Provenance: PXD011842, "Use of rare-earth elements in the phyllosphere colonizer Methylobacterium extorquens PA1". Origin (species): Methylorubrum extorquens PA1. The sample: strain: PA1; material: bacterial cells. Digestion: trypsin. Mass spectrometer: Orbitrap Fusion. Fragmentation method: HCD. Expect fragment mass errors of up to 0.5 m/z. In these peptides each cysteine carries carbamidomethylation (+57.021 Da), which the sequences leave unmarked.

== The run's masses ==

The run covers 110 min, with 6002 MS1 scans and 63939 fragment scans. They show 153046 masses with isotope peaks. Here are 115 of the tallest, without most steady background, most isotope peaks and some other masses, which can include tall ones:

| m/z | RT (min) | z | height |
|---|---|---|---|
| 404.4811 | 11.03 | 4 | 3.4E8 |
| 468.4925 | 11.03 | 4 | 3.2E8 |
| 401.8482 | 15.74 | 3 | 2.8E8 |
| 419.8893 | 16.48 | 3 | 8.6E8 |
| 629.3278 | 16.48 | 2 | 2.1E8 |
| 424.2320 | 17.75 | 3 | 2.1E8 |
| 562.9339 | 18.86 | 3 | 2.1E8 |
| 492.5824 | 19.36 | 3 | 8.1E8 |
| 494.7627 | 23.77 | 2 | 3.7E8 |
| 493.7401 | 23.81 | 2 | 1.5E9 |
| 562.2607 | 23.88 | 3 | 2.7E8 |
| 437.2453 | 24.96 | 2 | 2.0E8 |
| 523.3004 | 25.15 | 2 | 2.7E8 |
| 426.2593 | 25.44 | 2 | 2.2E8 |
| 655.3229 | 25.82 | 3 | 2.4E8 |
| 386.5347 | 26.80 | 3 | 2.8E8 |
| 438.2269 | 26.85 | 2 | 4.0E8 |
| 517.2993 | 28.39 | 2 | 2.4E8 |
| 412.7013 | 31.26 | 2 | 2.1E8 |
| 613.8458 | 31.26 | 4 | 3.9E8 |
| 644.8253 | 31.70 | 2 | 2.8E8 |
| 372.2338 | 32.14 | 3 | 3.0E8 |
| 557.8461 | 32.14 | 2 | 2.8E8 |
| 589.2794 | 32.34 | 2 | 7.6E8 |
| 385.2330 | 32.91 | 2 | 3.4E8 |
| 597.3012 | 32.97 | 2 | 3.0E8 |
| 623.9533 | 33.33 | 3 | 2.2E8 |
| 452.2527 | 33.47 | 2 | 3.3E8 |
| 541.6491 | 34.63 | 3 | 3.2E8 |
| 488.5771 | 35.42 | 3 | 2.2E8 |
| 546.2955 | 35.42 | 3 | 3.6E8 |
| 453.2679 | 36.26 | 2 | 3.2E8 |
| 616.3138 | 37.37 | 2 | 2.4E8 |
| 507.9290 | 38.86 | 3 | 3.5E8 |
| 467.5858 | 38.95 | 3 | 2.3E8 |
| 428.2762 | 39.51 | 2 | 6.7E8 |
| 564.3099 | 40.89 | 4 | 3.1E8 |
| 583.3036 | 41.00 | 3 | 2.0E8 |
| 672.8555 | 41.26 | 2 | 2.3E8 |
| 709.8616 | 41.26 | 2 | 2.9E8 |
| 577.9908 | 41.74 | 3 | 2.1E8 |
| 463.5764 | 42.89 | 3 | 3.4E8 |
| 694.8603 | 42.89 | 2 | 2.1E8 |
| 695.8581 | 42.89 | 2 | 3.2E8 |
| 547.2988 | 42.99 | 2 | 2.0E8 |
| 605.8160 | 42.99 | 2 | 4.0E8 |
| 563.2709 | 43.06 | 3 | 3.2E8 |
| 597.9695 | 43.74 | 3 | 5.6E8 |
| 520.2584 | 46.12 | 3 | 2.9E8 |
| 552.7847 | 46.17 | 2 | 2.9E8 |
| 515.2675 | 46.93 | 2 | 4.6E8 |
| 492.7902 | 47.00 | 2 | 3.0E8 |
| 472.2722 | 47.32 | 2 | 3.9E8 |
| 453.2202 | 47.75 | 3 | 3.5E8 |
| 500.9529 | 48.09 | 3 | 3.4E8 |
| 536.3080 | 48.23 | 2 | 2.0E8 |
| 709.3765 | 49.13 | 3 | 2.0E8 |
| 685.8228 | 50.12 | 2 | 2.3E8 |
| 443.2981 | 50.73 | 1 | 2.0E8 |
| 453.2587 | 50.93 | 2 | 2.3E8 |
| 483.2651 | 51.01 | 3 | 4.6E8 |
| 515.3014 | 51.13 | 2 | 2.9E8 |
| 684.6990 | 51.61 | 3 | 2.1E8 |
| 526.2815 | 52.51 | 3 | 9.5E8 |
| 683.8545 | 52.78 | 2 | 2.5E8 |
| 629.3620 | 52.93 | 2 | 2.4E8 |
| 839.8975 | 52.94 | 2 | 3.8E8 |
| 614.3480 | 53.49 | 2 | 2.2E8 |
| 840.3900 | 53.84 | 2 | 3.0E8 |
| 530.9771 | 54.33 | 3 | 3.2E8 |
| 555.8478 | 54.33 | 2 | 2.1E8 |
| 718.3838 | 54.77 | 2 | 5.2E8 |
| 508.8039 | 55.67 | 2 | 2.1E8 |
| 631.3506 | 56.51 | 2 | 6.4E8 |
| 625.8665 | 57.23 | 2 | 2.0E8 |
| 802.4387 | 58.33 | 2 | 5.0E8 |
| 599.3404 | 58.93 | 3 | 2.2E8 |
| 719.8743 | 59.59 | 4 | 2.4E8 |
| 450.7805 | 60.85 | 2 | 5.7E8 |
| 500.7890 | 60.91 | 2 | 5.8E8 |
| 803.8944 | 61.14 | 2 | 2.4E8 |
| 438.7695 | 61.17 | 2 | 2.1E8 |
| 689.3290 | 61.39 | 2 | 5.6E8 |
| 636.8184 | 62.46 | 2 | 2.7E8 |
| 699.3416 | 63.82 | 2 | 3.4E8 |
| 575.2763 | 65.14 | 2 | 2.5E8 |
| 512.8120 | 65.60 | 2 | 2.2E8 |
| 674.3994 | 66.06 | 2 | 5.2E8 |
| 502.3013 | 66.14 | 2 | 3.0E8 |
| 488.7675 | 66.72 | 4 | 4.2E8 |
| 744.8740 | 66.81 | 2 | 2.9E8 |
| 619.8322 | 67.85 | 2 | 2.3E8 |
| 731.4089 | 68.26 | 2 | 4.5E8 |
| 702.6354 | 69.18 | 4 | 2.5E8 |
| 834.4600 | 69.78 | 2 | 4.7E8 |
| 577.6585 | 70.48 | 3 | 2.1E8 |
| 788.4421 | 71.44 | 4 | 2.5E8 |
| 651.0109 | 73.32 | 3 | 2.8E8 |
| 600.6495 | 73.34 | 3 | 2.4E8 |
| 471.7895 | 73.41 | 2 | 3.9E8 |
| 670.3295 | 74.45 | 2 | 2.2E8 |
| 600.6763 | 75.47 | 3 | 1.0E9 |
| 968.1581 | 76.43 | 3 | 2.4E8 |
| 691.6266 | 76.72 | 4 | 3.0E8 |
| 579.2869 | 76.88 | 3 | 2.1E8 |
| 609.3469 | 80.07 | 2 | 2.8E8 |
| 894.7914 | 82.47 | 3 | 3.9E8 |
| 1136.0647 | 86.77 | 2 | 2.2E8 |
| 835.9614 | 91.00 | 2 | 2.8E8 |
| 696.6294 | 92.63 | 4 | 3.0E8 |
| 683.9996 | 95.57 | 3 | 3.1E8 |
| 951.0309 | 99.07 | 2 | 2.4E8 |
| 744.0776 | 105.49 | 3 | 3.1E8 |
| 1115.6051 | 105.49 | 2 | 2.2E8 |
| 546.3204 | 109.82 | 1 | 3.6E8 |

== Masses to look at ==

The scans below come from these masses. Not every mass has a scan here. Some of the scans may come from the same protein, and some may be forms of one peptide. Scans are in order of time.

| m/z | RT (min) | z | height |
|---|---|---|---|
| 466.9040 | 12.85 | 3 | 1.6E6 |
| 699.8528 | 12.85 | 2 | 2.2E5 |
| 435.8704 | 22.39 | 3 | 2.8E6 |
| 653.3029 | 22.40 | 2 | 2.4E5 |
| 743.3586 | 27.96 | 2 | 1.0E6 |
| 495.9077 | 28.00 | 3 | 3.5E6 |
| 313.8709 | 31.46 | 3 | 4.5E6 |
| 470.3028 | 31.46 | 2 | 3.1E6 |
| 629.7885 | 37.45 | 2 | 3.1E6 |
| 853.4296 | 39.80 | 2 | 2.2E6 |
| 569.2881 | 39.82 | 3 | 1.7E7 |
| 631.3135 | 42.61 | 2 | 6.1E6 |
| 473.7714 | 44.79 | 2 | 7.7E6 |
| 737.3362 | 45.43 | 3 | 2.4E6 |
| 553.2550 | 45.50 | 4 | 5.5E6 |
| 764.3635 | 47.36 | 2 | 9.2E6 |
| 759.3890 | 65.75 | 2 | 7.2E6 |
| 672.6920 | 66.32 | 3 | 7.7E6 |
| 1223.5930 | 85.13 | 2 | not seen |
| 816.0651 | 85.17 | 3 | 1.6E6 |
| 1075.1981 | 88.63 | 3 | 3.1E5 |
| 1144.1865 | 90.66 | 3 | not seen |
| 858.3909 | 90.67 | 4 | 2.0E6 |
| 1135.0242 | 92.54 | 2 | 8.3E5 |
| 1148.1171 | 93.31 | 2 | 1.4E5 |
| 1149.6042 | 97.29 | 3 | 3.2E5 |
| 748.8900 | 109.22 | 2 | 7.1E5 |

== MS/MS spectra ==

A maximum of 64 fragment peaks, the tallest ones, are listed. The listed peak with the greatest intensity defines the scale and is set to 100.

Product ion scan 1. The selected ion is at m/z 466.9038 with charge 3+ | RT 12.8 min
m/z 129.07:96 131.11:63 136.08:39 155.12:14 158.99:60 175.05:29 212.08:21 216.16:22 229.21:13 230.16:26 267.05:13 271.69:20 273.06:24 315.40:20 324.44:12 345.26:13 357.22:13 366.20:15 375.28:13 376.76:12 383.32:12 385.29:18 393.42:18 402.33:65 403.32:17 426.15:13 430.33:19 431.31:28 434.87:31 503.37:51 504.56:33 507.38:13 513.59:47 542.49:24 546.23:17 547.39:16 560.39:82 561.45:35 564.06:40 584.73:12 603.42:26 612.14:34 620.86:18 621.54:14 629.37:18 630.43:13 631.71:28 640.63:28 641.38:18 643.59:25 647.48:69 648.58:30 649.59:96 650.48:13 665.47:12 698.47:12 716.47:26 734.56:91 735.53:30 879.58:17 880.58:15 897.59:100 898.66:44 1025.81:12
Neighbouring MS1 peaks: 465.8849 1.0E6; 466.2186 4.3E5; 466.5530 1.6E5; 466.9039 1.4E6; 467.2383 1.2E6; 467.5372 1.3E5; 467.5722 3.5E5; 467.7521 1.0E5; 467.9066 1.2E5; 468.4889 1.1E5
Sequence: TGNTKYSSGTNLR [0.99]
Annotation:
ion	m/z
y8	897.59
y12^2	649.59
y7	734.56
y5	560.39
y6	647.48
y3	402.33
a2	131.11
b2	158.99
y4	503.37
y9^2	513.59
y8 M+1	898.66
y10^2	564.06
imm Y	136.08
y5 M+1	561.45
y7 M+1	735.53
y6 M+1	648.58
y1	175.05
b3	273.06
y11^2	620.86
y3-NH3	385.29
y3 M+1	403.32
b4-NH3	357.22
b7^2	376.76
y6^2 or b6-H2O^2	324.44
b6	665.47

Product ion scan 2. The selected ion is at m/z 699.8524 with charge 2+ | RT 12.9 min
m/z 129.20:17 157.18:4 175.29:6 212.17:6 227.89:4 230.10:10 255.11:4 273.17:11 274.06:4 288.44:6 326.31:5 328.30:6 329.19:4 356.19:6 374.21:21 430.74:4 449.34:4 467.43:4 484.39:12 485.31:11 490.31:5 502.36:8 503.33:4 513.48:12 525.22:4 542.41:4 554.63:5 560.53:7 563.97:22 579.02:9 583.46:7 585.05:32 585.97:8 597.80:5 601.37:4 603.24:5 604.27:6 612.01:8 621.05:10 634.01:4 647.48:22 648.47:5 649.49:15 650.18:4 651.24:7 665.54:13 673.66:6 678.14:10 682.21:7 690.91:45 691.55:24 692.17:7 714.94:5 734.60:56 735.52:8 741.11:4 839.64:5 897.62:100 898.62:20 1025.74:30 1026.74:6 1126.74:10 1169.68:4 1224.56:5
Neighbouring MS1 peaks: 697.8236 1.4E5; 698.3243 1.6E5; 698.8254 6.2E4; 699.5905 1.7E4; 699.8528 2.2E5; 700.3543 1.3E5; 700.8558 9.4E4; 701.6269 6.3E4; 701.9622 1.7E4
The same neutral mass as scan 1, at another charge and at about the same time. The peaks in common include that scan's y5, y6, y7, y8, y9^2, y10^2, y11^2 and y12^2.
Sequence: TGNTKYSSGTNLR [0.99]
Annotation:
ion	m/z
y8	897.62
y7	734.60
parent-H2O^2	690.91
y9	1025.74
y6	647.48
y10^2	563.97
b4	374.21
y8 M+1	898.62
y12^2	649.49
b6	665.54
y9^2	513.48
b5-H2O	484.39
b3	273.17
y11^2	621.05
y10	1126.74
y11-H2O^2	612.01
b5	502.36
y5	560.53
b4-H2O	356.19
y2	288.44
y9 M+1	1026.74
y1	175.29
b12	1224.56
b8	839.64
b3-H2O	255.11
y1-H2O	157.18
y5-H2O	542.41

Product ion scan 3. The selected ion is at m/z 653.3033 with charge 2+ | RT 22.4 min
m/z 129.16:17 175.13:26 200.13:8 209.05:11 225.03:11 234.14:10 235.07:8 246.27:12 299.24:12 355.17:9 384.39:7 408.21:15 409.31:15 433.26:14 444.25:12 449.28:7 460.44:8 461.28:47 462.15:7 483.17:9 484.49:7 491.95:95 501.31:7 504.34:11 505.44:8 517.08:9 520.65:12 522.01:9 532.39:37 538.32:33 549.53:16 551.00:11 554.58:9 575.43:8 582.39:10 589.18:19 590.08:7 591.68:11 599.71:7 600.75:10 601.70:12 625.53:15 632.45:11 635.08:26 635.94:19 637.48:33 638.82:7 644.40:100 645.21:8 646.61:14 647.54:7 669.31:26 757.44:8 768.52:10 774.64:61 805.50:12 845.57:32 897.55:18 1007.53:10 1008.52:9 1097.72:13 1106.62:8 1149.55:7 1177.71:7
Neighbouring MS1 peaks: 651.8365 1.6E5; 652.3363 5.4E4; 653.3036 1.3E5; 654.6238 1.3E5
Sequence: (-17.03)-QPDHAHVEYAR [0.99]
Annotation:
ion	m/z
parent-H2O^2	644.40
y8^2	491.95
y6	774.64
b4	461.28
b5	532.39
y5	637.48
y4	538.32
y7	845.57
y1	175.13
b6	669.31
b8	897.55
y9^2	549.53
a4	433.26
y9	1097.72
y2	246.27
b4-NH3	444.25
b2	209.05
b7	768.52
y6-NH3	757.44
b8^2	449.28
y10-NH3	1177.71
b4 M+1	462.15

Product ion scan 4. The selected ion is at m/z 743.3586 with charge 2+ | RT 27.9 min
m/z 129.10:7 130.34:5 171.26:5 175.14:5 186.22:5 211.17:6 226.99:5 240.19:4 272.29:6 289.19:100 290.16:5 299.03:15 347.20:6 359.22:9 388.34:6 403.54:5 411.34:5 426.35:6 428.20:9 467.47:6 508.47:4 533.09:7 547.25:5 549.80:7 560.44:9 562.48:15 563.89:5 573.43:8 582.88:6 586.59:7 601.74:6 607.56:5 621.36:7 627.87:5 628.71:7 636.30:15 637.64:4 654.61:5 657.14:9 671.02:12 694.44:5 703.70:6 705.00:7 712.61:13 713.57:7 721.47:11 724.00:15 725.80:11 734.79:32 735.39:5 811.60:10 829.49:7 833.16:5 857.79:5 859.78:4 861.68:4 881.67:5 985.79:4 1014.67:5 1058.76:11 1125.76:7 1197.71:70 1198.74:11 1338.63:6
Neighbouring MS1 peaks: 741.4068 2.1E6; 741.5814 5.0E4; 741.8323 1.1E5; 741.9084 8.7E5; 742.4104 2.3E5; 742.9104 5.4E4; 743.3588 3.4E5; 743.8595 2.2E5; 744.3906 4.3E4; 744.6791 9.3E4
Sequence: ARAEYGYIGTDNR [0.99]
Annotation:
ion	m/z
y2	289.19
b11	1197.71
parent-H2O^2	734.79
b3	299.03
y5	562.48
b11 M+1	1198.74
y9	1058.76
b7	811.60
b4	428.20
b5-H2O	573.43
y2-NH3	272.29
b2-NH3	211.17
b4-NH3	411.34
y1	175.14

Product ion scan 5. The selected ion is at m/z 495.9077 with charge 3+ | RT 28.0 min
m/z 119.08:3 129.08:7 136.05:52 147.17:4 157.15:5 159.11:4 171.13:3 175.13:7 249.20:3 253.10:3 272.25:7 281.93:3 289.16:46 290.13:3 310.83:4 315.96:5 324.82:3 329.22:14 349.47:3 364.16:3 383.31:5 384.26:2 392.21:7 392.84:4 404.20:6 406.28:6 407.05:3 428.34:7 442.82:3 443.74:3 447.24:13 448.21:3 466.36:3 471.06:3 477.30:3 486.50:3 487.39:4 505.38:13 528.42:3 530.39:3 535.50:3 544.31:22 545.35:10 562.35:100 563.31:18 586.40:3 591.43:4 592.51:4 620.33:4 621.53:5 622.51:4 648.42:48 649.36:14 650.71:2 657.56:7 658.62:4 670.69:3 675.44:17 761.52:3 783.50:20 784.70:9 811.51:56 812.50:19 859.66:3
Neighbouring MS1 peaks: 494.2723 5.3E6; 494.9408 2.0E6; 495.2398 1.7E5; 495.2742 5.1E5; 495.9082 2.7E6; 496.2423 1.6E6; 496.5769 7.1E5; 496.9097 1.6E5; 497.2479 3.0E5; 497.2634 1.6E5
Same neutral mass as scan 4, in a different charge state and at about the same time. Shared peaks include scan 4's b4, b7, y1, y2 and y5.
Sequence: ARAEYGYIGTDNR [0.99]
Annotation:
ion	m/z
y5	562.35
b7	811.51
imm Y	136.05
b6	648.42
y2	289.16
y5-H2O	544.31
b7 M+1	812.50
y5 M+1	563.31
y6	675.44
b6 M+1	649.36
y6-H2O^2	329.22
y4	505.38
y5-H2O M+1	545.35
b4	428.34
y1	175.13
b7^2	406.28
y3	404.20
b5	591.43
b6^2	324.82

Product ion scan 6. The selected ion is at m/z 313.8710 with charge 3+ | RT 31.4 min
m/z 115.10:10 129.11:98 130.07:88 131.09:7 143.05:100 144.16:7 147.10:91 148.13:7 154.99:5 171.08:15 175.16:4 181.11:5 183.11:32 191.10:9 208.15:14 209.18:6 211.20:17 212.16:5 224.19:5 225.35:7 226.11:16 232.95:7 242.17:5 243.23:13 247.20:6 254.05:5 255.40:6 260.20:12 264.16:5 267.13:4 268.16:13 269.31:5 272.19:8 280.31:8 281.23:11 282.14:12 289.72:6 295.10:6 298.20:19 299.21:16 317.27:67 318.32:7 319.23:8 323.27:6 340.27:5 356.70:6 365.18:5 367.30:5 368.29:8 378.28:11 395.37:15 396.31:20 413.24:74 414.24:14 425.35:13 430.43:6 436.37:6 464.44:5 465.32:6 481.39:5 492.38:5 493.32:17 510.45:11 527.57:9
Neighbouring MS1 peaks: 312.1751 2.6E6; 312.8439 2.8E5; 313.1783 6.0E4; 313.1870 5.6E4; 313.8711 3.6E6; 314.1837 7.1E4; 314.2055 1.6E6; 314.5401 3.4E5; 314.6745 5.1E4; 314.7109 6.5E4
Sequence: GIKNPIGLK [0.99]
Annotation:
ion	m/z
a2	143.05
y1-H2O	129.11
y1	147.10
b4	413.24
y3	317.27
b2	171.08
b4 M+1	414.24
y2	260.20
b3-NH3	282.14
b3-H2O	281.23
y5^2	264.16

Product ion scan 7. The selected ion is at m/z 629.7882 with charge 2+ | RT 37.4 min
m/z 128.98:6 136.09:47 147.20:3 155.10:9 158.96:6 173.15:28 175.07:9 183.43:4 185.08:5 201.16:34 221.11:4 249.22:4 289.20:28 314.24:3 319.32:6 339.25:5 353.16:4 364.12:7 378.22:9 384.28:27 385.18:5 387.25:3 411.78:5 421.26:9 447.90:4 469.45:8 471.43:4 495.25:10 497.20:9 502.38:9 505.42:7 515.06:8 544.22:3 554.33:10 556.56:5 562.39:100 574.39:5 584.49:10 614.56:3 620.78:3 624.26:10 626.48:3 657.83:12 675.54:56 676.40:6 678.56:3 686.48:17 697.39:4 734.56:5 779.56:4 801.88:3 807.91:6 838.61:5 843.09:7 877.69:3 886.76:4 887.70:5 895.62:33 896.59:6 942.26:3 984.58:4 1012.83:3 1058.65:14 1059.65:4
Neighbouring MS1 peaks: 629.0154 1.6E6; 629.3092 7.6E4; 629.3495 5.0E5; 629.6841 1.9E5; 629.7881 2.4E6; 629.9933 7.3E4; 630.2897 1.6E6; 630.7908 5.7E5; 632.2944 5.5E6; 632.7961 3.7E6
Compared with scan 5, this peptide measures about 227.14 Da lighter. Shared peaks include that scan's y1, y2, y4, y5 and y6. Moved by the same mass: scan 5's b4 to 201.16 (b2 here), b5 to 364.12 (b3 here), b6 to 421.26 (b4 here), b7 to 584.49 (b5 here).
Sequence: AEYGYIGTDNR [0.99]
Annotation:
ion	m/z
y5	562.39
y6	675.54
imm Y	136.09
b2	201.16
y8	895.62
a2	173.15
y2	289.20
y9	1058.65
b5	584.49
y1	175.07
b4	421.26
y4	505.42
b3	364.12
y8 M+1	896.59
y6 M+1	676.40
y7	838.61
b6	697.39
y9 M+1	1059.65
y3-NH3	387.25

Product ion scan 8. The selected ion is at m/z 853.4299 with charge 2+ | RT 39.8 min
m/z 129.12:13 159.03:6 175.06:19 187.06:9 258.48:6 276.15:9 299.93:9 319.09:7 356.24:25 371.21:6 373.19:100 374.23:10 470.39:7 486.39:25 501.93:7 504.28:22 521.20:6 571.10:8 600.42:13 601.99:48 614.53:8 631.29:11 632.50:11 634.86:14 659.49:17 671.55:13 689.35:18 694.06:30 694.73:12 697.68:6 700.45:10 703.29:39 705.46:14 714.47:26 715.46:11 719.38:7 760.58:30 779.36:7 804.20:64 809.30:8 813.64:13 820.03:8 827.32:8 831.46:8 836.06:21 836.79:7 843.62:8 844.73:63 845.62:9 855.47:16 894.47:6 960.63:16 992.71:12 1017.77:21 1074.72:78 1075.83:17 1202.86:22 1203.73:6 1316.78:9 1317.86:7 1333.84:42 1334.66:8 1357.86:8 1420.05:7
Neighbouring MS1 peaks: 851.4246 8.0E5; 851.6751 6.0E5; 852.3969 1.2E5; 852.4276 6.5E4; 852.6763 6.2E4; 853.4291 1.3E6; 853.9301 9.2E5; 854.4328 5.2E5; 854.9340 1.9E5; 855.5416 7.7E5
Sequence: VSDSDKGGFVNNIPTR [0.99]
Annotation:
ion	m/z
y3	373.19
y10	1074.72
y15^2	804.20
parent-H2O^2	844.73
y11^2	601.99
b13	1333.84
y13^2	703.29
y14^2	760.58
y13-H2O^2	694.06
y6	714.47
y3-NH3	356.24
y4	486.39
b5	504.28
y11	1202.86
y9	1017.77
y1	175.06
b7	689.35
y12^2	659.49
y10 M+1	1075.83
y8	960.63
b7-H2O	671.55
y7	813.64
y5	600.42
b10	992.71
y6 M+1	715.46
y3 M+1	374.23
b13-NH3	1316.78
b2	187.06
y2	276.15
b6-H2O	614.53
b13 M+1	1334.66
a2	159.03
b4-H2O	371.21

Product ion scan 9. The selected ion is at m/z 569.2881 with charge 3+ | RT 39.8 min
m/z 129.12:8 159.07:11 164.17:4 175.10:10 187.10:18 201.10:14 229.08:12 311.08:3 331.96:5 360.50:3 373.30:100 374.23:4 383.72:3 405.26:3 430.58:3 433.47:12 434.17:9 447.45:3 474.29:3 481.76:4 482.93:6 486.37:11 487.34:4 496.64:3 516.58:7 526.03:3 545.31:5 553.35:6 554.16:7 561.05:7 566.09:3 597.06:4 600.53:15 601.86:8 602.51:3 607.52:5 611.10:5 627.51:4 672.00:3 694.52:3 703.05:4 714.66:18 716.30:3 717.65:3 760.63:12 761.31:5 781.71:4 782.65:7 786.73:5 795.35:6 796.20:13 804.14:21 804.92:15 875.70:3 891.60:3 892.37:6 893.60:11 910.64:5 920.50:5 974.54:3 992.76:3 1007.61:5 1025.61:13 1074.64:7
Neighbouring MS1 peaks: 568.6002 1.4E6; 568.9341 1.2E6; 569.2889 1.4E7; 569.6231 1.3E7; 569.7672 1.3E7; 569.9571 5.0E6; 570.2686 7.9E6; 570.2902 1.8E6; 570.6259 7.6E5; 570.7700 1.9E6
The same neutral mass as scan 8, in a different charge state and at about the same time. Recurring here: that scan's y3, y4, y5, y6, y10, y13^2, y14^2 and y15^2.
Sequence: VSDSDKGGFVNNIPTR [0.99]
Annotation:
ion	m/z
y3	373.30
y15^2	804.14
b2	187.10
y6	714.66
y5	600.53
y14^2	760.63
b9	893.60
y4	486.37
a2	159.07
y1	175.10
y12-H2O^3	434.17
y10	1074.64
y3 M+1	374.23
y13^2	703.05
y4 M+1	487.34
b9^2	447.45
b10-H2O	974.54

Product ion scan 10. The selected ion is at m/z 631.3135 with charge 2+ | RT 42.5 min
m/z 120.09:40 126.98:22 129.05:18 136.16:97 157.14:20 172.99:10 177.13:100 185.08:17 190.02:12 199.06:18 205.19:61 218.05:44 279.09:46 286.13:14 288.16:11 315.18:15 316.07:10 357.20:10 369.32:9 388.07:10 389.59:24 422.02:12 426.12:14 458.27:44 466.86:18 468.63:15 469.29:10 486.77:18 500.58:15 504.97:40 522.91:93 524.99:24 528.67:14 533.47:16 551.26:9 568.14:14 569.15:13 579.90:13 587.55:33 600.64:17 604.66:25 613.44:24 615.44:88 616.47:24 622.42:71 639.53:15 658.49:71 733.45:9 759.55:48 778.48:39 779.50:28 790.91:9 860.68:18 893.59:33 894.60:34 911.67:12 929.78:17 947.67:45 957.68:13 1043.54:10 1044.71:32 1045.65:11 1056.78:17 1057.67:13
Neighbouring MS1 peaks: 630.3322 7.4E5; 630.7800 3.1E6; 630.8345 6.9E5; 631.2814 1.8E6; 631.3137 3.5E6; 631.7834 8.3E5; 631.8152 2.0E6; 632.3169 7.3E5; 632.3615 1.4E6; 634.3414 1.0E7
Sequence: CGPSTTAEGLIR [0.99]
Annotation:
ion	m/z
y10^2	522.91
parent-H2O^2	622.42
y6	658.49
y7	759.55
y9	947.67
y4	458.27
b2	218.05
y5	587.55
y10	1044.71
y1-H2O	157.14
y8	860.68
b3	315.18
a2	190.02
y10 M+1	1045.65
y2	288.16

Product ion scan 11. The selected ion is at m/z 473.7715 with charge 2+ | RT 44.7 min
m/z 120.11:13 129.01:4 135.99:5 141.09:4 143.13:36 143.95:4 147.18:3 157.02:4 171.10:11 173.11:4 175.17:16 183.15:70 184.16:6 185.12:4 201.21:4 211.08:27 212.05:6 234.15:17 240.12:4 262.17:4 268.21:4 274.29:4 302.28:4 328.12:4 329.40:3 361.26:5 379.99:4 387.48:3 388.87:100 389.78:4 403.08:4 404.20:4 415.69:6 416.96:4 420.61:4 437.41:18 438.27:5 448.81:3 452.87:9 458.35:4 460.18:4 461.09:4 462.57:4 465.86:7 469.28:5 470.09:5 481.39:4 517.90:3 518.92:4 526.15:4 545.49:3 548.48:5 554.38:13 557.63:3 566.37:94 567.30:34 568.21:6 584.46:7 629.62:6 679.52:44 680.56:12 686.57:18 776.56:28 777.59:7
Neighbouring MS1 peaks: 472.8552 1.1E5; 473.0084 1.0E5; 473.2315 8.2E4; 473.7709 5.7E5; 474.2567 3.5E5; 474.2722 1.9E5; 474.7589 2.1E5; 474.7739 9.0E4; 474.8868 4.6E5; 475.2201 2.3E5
Sequence: AVPIEYVR [0.99]
Annotation:
ion	m/z
y6^2	388.87
y4	566.37
y5	679.52
a2	143.13
y4 M+1	567.30
y6	776.56
y3	437.41
y1	175.17
y5 M+1	680.56
b2	171.10
y6 M+1	777.59
y3 M+1	438.27
b3	268.21
y2	274.29

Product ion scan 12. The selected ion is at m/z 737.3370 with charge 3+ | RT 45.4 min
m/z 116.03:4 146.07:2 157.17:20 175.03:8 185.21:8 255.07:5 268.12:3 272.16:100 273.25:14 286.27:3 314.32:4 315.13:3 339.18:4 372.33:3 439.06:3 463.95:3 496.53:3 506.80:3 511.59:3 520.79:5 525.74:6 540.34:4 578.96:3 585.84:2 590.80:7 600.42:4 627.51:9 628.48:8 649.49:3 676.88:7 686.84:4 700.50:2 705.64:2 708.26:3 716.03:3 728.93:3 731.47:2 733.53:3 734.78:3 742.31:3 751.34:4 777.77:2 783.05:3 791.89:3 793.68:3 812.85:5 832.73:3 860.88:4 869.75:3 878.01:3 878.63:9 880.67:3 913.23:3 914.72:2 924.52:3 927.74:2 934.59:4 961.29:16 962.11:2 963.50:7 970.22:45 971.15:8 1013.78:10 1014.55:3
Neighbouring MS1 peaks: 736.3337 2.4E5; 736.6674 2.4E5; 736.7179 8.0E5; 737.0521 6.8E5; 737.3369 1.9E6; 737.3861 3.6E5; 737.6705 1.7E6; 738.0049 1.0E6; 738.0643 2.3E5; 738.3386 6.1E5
Sequence: ALTADDLQDRYHTYCDPR [0.99]
Annotation:
ion	m/z
y2	272.16
b16^2	970.22
a2 or y1-H2O	157.17
b16-H2O^2 or b16-NH3^2	961.29
y16^2	1013.78
b2	185.21
y1	175.03
b4-H2O	339.18
b3-H2O	268.12
b3	286.27

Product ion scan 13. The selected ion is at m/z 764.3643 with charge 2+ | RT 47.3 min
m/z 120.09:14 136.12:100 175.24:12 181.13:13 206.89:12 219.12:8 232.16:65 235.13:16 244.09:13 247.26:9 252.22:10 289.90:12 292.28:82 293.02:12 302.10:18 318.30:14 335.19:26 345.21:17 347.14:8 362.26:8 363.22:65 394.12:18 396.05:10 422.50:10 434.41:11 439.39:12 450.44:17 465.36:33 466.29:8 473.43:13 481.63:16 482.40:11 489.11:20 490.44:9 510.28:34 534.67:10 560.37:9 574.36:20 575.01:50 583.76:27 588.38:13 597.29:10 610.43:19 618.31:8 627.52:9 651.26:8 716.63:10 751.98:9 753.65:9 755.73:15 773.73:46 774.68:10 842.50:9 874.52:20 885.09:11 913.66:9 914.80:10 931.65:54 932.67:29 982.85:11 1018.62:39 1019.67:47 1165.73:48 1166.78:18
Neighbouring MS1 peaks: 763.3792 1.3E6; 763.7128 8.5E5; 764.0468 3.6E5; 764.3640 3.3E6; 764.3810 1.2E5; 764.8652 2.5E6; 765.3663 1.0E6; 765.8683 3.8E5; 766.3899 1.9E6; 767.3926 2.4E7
Sequence: GAYAFSGTGQDQLGR [0.99]
Annotation:
ion	m/z
imm Y	136.12
b3	292.28
b4	363.22
y2	232.16
y9	931.65
y11	1165.73
y7	773.73
y10	1018.62
b5	510.28
y9 M+1	932.67
a4	335.19
y8	874.52
y11 M+1	1166.78
y3 or b4-H2O	345.21
parent-H2O^2	755.73
imm F	120.09
y4	473.43
y5	588.38
y1	175.24
b6	597.29
y6	716.63
y7 M+1	774.68

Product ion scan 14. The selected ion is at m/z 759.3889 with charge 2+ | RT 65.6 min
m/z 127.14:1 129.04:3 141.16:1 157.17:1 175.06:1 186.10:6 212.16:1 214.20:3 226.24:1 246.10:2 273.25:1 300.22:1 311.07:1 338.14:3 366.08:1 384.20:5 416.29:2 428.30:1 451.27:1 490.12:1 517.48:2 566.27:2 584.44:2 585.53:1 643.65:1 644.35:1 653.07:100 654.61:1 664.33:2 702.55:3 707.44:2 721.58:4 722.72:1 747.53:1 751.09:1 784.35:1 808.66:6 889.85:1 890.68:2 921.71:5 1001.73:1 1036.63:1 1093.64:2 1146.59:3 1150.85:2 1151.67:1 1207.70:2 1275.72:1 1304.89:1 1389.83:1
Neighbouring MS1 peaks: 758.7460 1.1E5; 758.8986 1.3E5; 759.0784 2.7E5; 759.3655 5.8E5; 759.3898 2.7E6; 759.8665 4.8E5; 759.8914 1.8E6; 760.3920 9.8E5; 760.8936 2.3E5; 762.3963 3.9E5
Sequence: NVPGGGDISGFTGLAR [0.99]
Annotation:
ion	m/z
y14^2	653.07
a2	186.10
y8	808.66
y9	921.71
y7	721.58
b2	214.20
y15^2	702.55
y6	664.33
y2	246.10
y5	517.48
y7 M+1	722.72

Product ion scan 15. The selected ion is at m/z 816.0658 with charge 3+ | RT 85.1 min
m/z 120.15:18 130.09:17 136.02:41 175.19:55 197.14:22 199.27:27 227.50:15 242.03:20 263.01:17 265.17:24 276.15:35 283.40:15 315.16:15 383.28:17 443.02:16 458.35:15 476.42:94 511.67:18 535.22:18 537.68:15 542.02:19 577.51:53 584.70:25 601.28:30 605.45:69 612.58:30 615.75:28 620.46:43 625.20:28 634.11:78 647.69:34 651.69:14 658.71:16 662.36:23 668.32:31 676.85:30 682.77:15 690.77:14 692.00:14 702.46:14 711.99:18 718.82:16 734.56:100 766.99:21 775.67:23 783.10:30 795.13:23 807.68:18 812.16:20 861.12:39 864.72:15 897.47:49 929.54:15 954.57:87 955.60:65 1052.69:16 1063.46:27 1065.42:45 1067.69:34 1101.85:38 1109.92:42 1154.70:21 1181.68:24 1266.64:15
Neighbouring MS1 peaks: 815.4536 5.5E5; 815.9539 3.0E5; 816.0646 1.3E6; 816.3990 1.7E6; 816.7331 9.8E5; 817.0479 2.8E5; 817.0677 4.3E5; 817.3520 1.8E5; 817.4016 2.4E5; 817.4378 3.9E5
Sequence: TTDFYTSHEALLLGYEESLTR [0.99]
Annotation:
ion	m/z
y6	734.56
y4	476.42
y8	954.57
b11^2	634.11
y5	605.45
y8 M+1	955.60
y1	175.19
b10^2	577.51
y7	897.47
y18^2	1065.42
imm Y	136.02
y2	276.15
y9	1067.69
y11^2	647.69
b14^2	775.67
b9^2	542.02
imm F	120.15
y4-H2O	458.35
b11	1266.64
b12^2	690.77

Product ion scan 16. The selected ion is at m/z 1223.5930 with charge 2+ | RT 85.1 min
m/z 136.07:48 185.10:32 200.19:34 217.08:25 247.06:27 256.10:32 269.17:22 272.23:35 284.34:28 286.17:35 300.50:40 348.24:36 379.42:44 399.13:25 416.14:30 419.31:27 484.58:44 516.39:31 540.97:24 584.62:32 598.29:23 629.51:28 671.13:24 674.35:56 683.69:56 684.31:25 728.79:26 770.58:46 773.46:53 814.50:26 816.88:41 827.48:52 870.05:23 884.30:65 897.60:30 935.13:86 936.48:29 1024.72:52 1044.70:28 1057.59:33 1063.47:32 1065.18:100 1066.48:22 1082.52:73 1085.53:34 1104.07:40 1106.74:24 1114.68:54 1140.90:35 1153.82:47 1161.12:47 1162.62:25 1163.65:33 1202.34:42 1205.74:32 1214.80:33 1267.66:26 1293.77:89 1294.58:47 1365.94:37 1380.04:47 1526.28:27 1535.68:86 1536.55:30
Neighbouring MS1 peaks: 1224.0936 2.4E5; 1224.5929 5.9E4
Sequence: TTDFYTSHEALLLGYEESLTR [0.90]
Annotation:
ion	m/z
y18^2	1065.18
y11	1293.77
b9	1082.52
imm Y	136.07
b10	1153.82
y11 M+1	1294.58
parent-H2O^2	1214.80
y7	897.60
y8-H2O or b8-NH3	936.48

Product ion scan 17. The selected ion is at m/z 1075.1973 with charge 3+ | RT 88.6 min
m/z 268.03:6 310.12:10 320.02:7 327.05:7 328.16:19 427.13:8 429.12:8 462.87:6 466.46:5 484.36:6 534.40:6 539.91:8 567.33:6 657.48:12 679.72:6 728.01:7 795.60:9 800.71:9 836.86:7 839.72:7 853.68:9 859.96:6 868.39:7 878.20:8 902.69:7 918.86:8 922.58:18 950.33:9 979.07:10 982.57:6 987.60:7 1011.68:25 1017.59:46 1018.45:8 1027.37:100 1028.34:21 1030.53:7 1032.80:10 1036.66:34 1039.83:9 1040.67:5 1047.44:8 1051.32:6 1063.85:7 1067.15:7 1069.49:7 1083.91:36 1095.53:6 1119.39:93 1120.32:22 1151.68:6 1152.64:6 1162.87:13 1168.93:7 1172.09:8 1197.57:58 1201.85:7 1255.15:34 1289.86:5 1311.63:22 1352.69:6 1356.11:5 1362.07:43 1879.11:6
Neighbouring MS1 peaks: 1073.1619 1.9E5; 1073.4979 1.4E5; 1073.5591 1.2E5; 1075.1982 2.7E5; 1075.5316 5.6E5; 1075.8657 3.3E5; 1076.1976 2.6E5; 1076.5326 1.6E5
Sequence: SSPTETLDGVALPSYRGDIIN(+0.98)GLTFNEEAR [0.85]
Annotation:
ion	m/z
y18^2	1027.37
y20^2	1119.39
y22^2	1197.57
y28^3	1017.59
y25^2	1362.07
y19^2	1083.91
y9	1036.66
y24^2	1311.63
y5^2	310.12
y15^2	853.68
y21^2	1168.93
b10	987.60
parent-H2O^3	1069.49
a11	1030.53
y23^3	836.86
y10	1151.68

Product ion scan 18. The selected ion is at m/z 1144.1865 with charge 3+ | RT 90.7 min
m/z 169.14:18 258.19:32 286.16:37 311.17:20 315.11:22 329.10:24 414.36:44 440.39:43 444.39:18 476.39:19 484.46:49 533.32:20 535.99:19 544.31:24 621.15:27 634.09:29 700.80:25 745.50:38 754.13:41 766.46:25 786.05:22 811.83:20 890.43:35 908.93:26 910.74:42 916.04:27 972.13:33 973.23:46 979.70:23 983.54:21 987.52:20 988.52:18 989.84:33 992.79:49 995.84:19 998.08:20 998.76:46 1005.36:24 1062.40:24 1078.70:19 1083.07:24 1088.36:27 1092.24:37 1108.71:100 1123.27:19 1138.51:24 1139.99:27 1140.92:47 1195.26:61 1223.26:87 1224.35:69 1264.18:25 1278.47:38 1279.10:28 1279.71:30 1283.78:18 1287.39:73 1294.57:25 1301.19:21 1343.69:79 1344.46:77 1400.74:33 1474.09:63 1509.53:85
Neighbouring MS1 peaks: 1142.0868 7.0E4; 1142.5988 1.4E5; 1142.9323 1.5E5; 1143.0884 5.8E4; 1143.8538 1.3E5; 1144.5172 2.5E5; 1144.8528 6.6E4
Sequence: VGAGEAFLLQGGDCAESFDEHSADNIRDFFR [0.90]
Annotation:
ion	m/z
y18^2	1108.71
y21^2	1223.26
y26^2	1509.53
y23^2	1343.69
y22^2	1287.39
y25^2	1474.09
y16^2	992.79
y7^2	484.46
b5	414.36
y12^2	754.13
b8	745.50
y29^3	1092.24
y10^2	621.15
parent-H2O^3	1138.51

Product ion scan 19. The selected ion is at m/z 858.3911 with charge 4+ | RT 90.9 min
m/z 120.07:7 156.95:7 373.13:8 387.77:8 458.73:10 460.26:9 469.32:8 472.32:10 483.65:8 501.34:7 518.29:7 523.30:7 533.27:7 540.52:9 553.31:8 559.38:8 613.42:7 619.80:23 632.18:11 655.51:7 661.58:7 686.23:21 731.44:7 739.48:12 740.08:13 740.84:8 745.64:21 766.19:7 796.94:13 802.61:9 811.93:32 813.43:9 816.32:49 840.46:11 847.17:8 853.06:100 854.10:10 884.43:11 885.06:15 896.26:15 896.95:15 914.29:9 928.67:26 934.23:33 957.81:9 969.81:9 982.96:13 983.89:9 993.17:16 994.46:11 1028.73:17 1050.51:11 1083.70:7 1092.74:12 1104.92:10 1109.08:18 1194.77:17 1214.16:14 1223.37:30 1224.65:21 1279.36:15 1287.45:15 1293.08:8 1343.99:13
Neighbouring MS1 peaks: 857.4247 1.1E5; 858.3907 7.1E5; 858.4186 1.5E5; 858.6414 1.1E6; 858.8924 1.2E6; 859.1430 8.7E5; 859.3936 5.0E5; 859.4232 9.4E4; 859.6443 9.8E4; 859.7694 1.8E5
Same neutral mass as scan 18, in a different charge state and at about the same time. The peaks in common include that scan's y16^2, y22^2 and y23^2.
Sequence: VGAGEAFLLQGGDCAESFDEHSADNIRDFFR [0.99]
Annotation:
ion	m/z
y6	853.06
y15^2	928.67
y17^2	1028.73
y20^2	1194.77
y16^2	993.17
b18-H2O^2 or y23^3	896.26
y22^2	1287.45
y5	740.08
y23^2	1343.99
y18^3	739.48
b7	632.18
y6 M+1	854.10
b8^2	373.13
imm F	120.07

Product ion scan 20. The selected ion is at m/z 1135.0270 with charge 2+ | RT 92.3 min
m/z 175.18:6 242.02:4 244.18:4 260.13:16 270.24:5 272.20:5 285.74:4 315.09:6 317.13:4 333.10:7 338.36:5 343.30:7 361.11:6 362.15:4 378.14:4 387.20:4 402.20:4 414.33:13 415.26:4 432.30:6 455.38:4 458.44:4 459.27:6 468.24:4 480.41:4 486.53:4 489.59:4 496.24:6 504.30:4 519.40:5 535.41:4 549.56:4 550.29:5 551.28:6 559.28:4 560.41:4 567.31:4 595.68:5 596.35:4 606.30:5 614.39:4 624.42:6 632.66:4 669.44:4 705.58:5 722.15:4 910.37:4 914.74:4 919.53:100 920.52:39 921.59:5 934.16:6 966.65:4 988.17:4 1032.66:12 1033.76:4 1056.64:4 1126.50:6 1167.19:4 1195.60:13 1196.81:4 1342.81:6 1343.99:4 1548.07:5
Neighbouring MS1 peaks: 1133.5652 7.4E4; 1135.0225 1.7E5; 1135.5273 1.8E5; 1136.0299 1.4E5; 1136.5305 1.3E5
Sequence: VCTAYGAGFFYIPGTDTCLR [0.99]
Annotation:
ion	m/z
y8	919.53
y8 M+1	920.52
b2	260.13
b4-H2O	414.33
y10	1195.60
y9	1032.66
b3-H2O	343.30
y1	175.18
a6	624.42
b3	361.11
b4	432.30
y11	1342.81
y2-H2O	270.24
b10-H2O	1056.64
y11 M+1	1343.99
y9 M+1	1033.76
a5	567.31

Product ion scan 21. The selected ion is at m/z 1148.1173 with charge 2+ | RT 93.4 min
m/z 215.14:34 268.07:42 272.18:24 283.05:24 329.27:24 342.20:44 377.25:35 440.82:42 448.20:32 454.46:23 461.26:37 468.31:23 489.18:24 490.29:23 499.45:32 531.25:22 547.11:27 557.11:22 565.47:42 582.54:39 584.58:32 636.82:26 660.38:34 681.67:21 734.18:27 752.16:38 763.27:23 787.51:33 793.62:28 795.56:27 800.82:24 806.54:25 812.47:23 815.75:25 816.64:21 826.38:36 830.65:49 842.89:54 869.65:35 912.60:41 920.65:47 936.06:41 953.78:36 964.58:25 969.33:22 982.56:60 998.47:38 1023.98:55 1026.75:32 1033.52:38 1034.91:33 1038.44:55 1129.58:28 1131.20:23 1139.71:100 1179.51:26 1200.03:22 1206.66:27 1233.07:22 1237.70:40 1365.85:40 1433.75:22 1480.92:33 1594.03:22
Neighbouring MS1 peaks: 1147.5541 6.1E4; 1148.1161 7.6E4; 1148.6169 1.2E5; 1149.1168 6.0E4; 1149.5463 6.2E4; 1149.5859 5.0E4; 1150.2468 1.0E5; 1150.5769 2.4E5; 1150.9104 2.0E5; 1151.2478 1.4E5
Sequence: VQNFINVDKAFVQFAGLTAGR [0.99]
Annotation:
ion	m/z
y9	920.65
b3	342.20
b10^2	565.47
b8-H2O	912.60
y12	1237.70
y13	1365.85
a7	787.51
y19^2	1034.91
y14	1480.92
b10	1129.58
b7	815.75
b4	489.18

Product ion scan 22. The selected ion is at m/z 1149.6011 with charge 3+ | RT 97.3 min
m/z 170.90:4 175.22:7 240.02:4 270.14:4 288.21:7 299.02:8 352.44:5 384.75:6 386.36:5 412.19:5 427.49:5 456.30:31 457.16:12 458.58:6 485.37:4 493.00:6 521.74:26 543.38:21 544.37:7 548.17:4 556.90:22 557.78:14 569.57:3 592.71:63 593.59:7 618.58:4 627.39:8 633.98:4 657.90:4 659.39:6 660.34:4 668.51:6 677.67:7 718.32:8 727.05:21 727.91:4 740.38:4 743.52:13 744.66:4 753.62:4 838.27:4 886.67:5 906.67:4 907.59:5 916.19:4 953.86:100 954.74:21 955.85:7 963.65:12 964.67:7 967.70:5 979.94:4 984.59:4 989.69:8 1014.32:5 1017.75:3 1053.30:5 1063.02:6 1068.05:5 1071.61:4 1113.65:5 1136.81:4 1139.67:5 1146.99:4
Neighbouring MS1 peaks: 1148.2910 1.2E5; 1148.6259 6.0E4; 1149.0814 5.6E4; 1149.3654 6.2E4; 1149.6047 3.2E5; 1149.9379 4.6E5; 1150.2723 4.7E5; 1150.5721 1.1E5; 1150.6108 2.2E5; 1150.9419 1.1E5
Sequence: QAVSQANSVVGAASTVAPPSYLTNAVGYSLSPALR [0.90]
Annotation:
ion	m/z
y18^2	953.86
b13^2	592.71
y4	456.30
b12^2	556.90
y5	543.38
y7	743.52
y4 M+1	457.16
y9	963.65
y1	175.22
y9 M+1	964.67
y2	288.21
y5 M+1	544.37
b4	386.36
y7 M+1	744.66
b10	984.59
y8	906.67

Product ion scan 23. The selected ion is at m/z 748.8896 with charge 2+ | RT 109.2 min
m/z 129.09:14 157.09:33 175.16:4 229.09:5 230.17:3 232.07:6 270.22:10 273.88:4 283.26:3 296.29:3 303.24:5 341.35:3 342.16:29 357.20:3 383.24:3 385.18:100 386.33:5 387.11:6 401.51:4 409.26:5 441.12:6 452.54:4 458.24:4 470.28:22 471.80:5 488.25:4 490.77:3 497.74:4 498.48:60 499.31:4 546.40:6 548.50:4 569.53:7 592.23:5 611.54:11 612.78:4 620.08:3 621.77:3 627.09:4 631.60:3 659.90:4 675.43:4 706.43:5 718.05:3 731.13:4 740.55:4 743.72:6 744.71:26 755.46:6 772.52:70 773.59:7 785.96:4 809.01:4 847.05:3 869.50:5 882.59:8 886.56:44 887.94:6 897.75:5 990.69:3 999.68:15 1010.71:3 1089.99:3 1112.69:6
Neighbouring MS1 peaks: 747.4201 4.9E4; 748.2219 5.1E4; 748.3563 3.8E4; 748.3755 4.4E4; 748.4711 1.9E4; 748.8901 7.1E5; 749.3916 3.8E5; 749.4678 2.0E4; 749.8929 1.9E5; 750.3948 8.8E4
Sequence: (+43.01)-LIDLLNPENEAGR [0.90]
Annotation:
ion	m/z
b3	385.18
y7	772.52
b4	498.48
y8	886.56
b1	157.09
a4	470.28
y9	999.68
a1	129.09
b5	611.54
b2	270.22
y7 M+1	773.59
y10	1112.69
y7-NH3	755.46
y5	546.40
y8-NH3	869.50
y3	303.24
b3 M+1	386.33
y1	175.16
b4 M+1	499.31
y6	675.43
a3	357.20

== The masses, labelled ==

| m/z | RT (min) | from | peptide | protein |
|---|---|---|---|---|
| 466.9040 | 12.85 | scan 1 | TGNTKYSSGTNLR | Porin (A0A1P8QSD2) |
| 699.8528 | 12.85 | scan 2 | TGNTKYSSGTNLR | Porin (A0A1P8QSD2) |
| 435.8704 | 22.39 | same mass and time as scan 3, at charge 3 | (-17.03)-QPDHAHVEYAR | Phospho-2-dehydro-3-deoxyheptonate aldolase (A0AAX3WPV1) |
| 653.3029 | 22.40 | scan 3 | (-17.03)-QPDHAHVEYAR | Phospho-2-dehydro-3-deoxyheptonate aldolase (A0AAX3WPV1) |
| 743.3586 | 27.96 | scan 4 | ARAEYGYIGTDNR | Porin (A0A1P8QSD2) |
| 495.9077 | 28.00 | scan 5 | ARAEYGYIGTDNR | Porin (A0A1P8QSD2) |
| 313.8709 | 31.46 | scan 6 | GIKNPIGLK | Phospho-2-dehydro-3-deoxyheptonate aldolase (A0AAX3WPV1) |
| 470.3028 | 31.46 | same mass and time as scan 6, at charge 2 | GIKNPIGLK | Phospho-2-dehydro-3-deoxyheptonate aldolase (A0AAX3WPV1) |
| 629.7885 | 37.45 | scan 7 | AEYGYIGTDNR | Porin (A0A1P8QSD2) |
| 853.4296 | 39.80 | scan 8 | VSDSDKGGFVNNIPTR | Porin (A0A1P8QSD2) |
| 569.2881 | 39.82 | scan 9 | VSDSDKGGFVNNIPTR | Porin (A0A1P8QSD2) |
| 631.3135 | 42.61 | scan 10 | CGPSTTAEGLIR | Phospho-2-dehydro-3-deoxyheptonate aldolase (A0AAX3WPV1) |
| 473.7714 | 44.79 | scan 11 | AVPIEYVR | Porin (A0A1P8QSD2) |
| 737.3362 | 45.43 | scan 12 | ALTADDLQDRYHTYCDPR | Phospho-2-dehydro-3-deoxyheptonate aldolase (A0AAX3WPV1) |
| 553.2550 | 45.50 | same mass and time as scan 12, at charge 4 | ALTADDLQDRYHTYCDPR | Phospho-2-dehydro-3-deoxyheptonate aldolase (A0AAX3WPV1) |
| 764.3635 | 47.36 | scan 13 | GAYAFSGTGQDQLGR | Porin (A0A1P8QSD2) |
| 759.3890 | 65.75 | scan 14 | NVPGGGDISGFTGLAR | Porin (A0A1P8QSD2) |
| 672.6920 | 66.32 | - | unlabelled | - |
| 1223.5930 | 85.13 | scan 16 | TTDFYTSHEALLLGYEESLTR | Phospho-2-dehydro-3-deoxyheptonate aldolase (A0AAX3WPV1) |
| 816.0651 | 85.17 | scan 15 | TTDFYTSHEALLLGYEESLTR | Phospho-2-dehydro-3-deoxyheptonate aldolase (A0AAX3WPV1) |
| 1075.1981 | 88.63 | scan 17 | SSPTETLDGVALPSYRGDIIN(+0.98)GLTFNEEAR | Phospho-2-dehydro-3-deoxyheptonate aldolase (A0AAX3WPV1) |
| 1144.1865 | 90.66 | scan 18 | VGAGEAFLLQGGDCAESFDEHSADNIRDFFR | Phospho-2-dehydro-3-deoxyheptonate aldolase (A0AAX3WPV1) |
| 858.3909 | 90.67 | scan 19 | VGAGEAFLLQGGDCAESFDEHSADNIRDFFR | Phospho-2-dehydro-3-deoxyheptonate aldolase (A0AAX3WPV1) |
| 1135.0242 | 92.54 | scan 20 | VCTAYGAGFFYIPGTDTCLR | Porin (A0A1P8QSD2) |
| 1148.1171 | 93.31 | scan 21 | VQNFINVDKAFVQFAGLTAGR | Porin (A0A1P8QSD2) |
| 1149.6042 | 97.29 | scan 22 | QAVSQANSVVGAASTVAPPSYLTNAVGYSLSPALR | Porin (A0A1P8QSD2) |
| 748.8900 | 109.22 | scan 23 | (+43.01)-LIDLLNPENEAGR | Phospho-2-dehydro-3-deoxyheptonate aldolase (A0AAX3WPV1) |

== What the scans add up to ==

- Scans 1, 2, 4, 5, 7, 8, 9, 11, 13, 14, 20, 21 and 22: 10 peptides of Porin (KEC54_17605, A0A1P8QSD2, Methylorubrum extorquens). These scans cover residues 31-58, 63-91, 117-165, 449-483 and 520-535 of its 553 residues.
- Scans 3, 6, 10, 12, 15, 16, 17, 18, 19 and 23: 8 peptides of Phospho-2-dehydro-3-deoxyheptonate aldolase (KEC54_11455, A0AAX3WPV1, Methylorubrum extorquens). These scans cover residues 56-86, 118-147, 228-248, 272-316 and 410-427 of its 460 residues.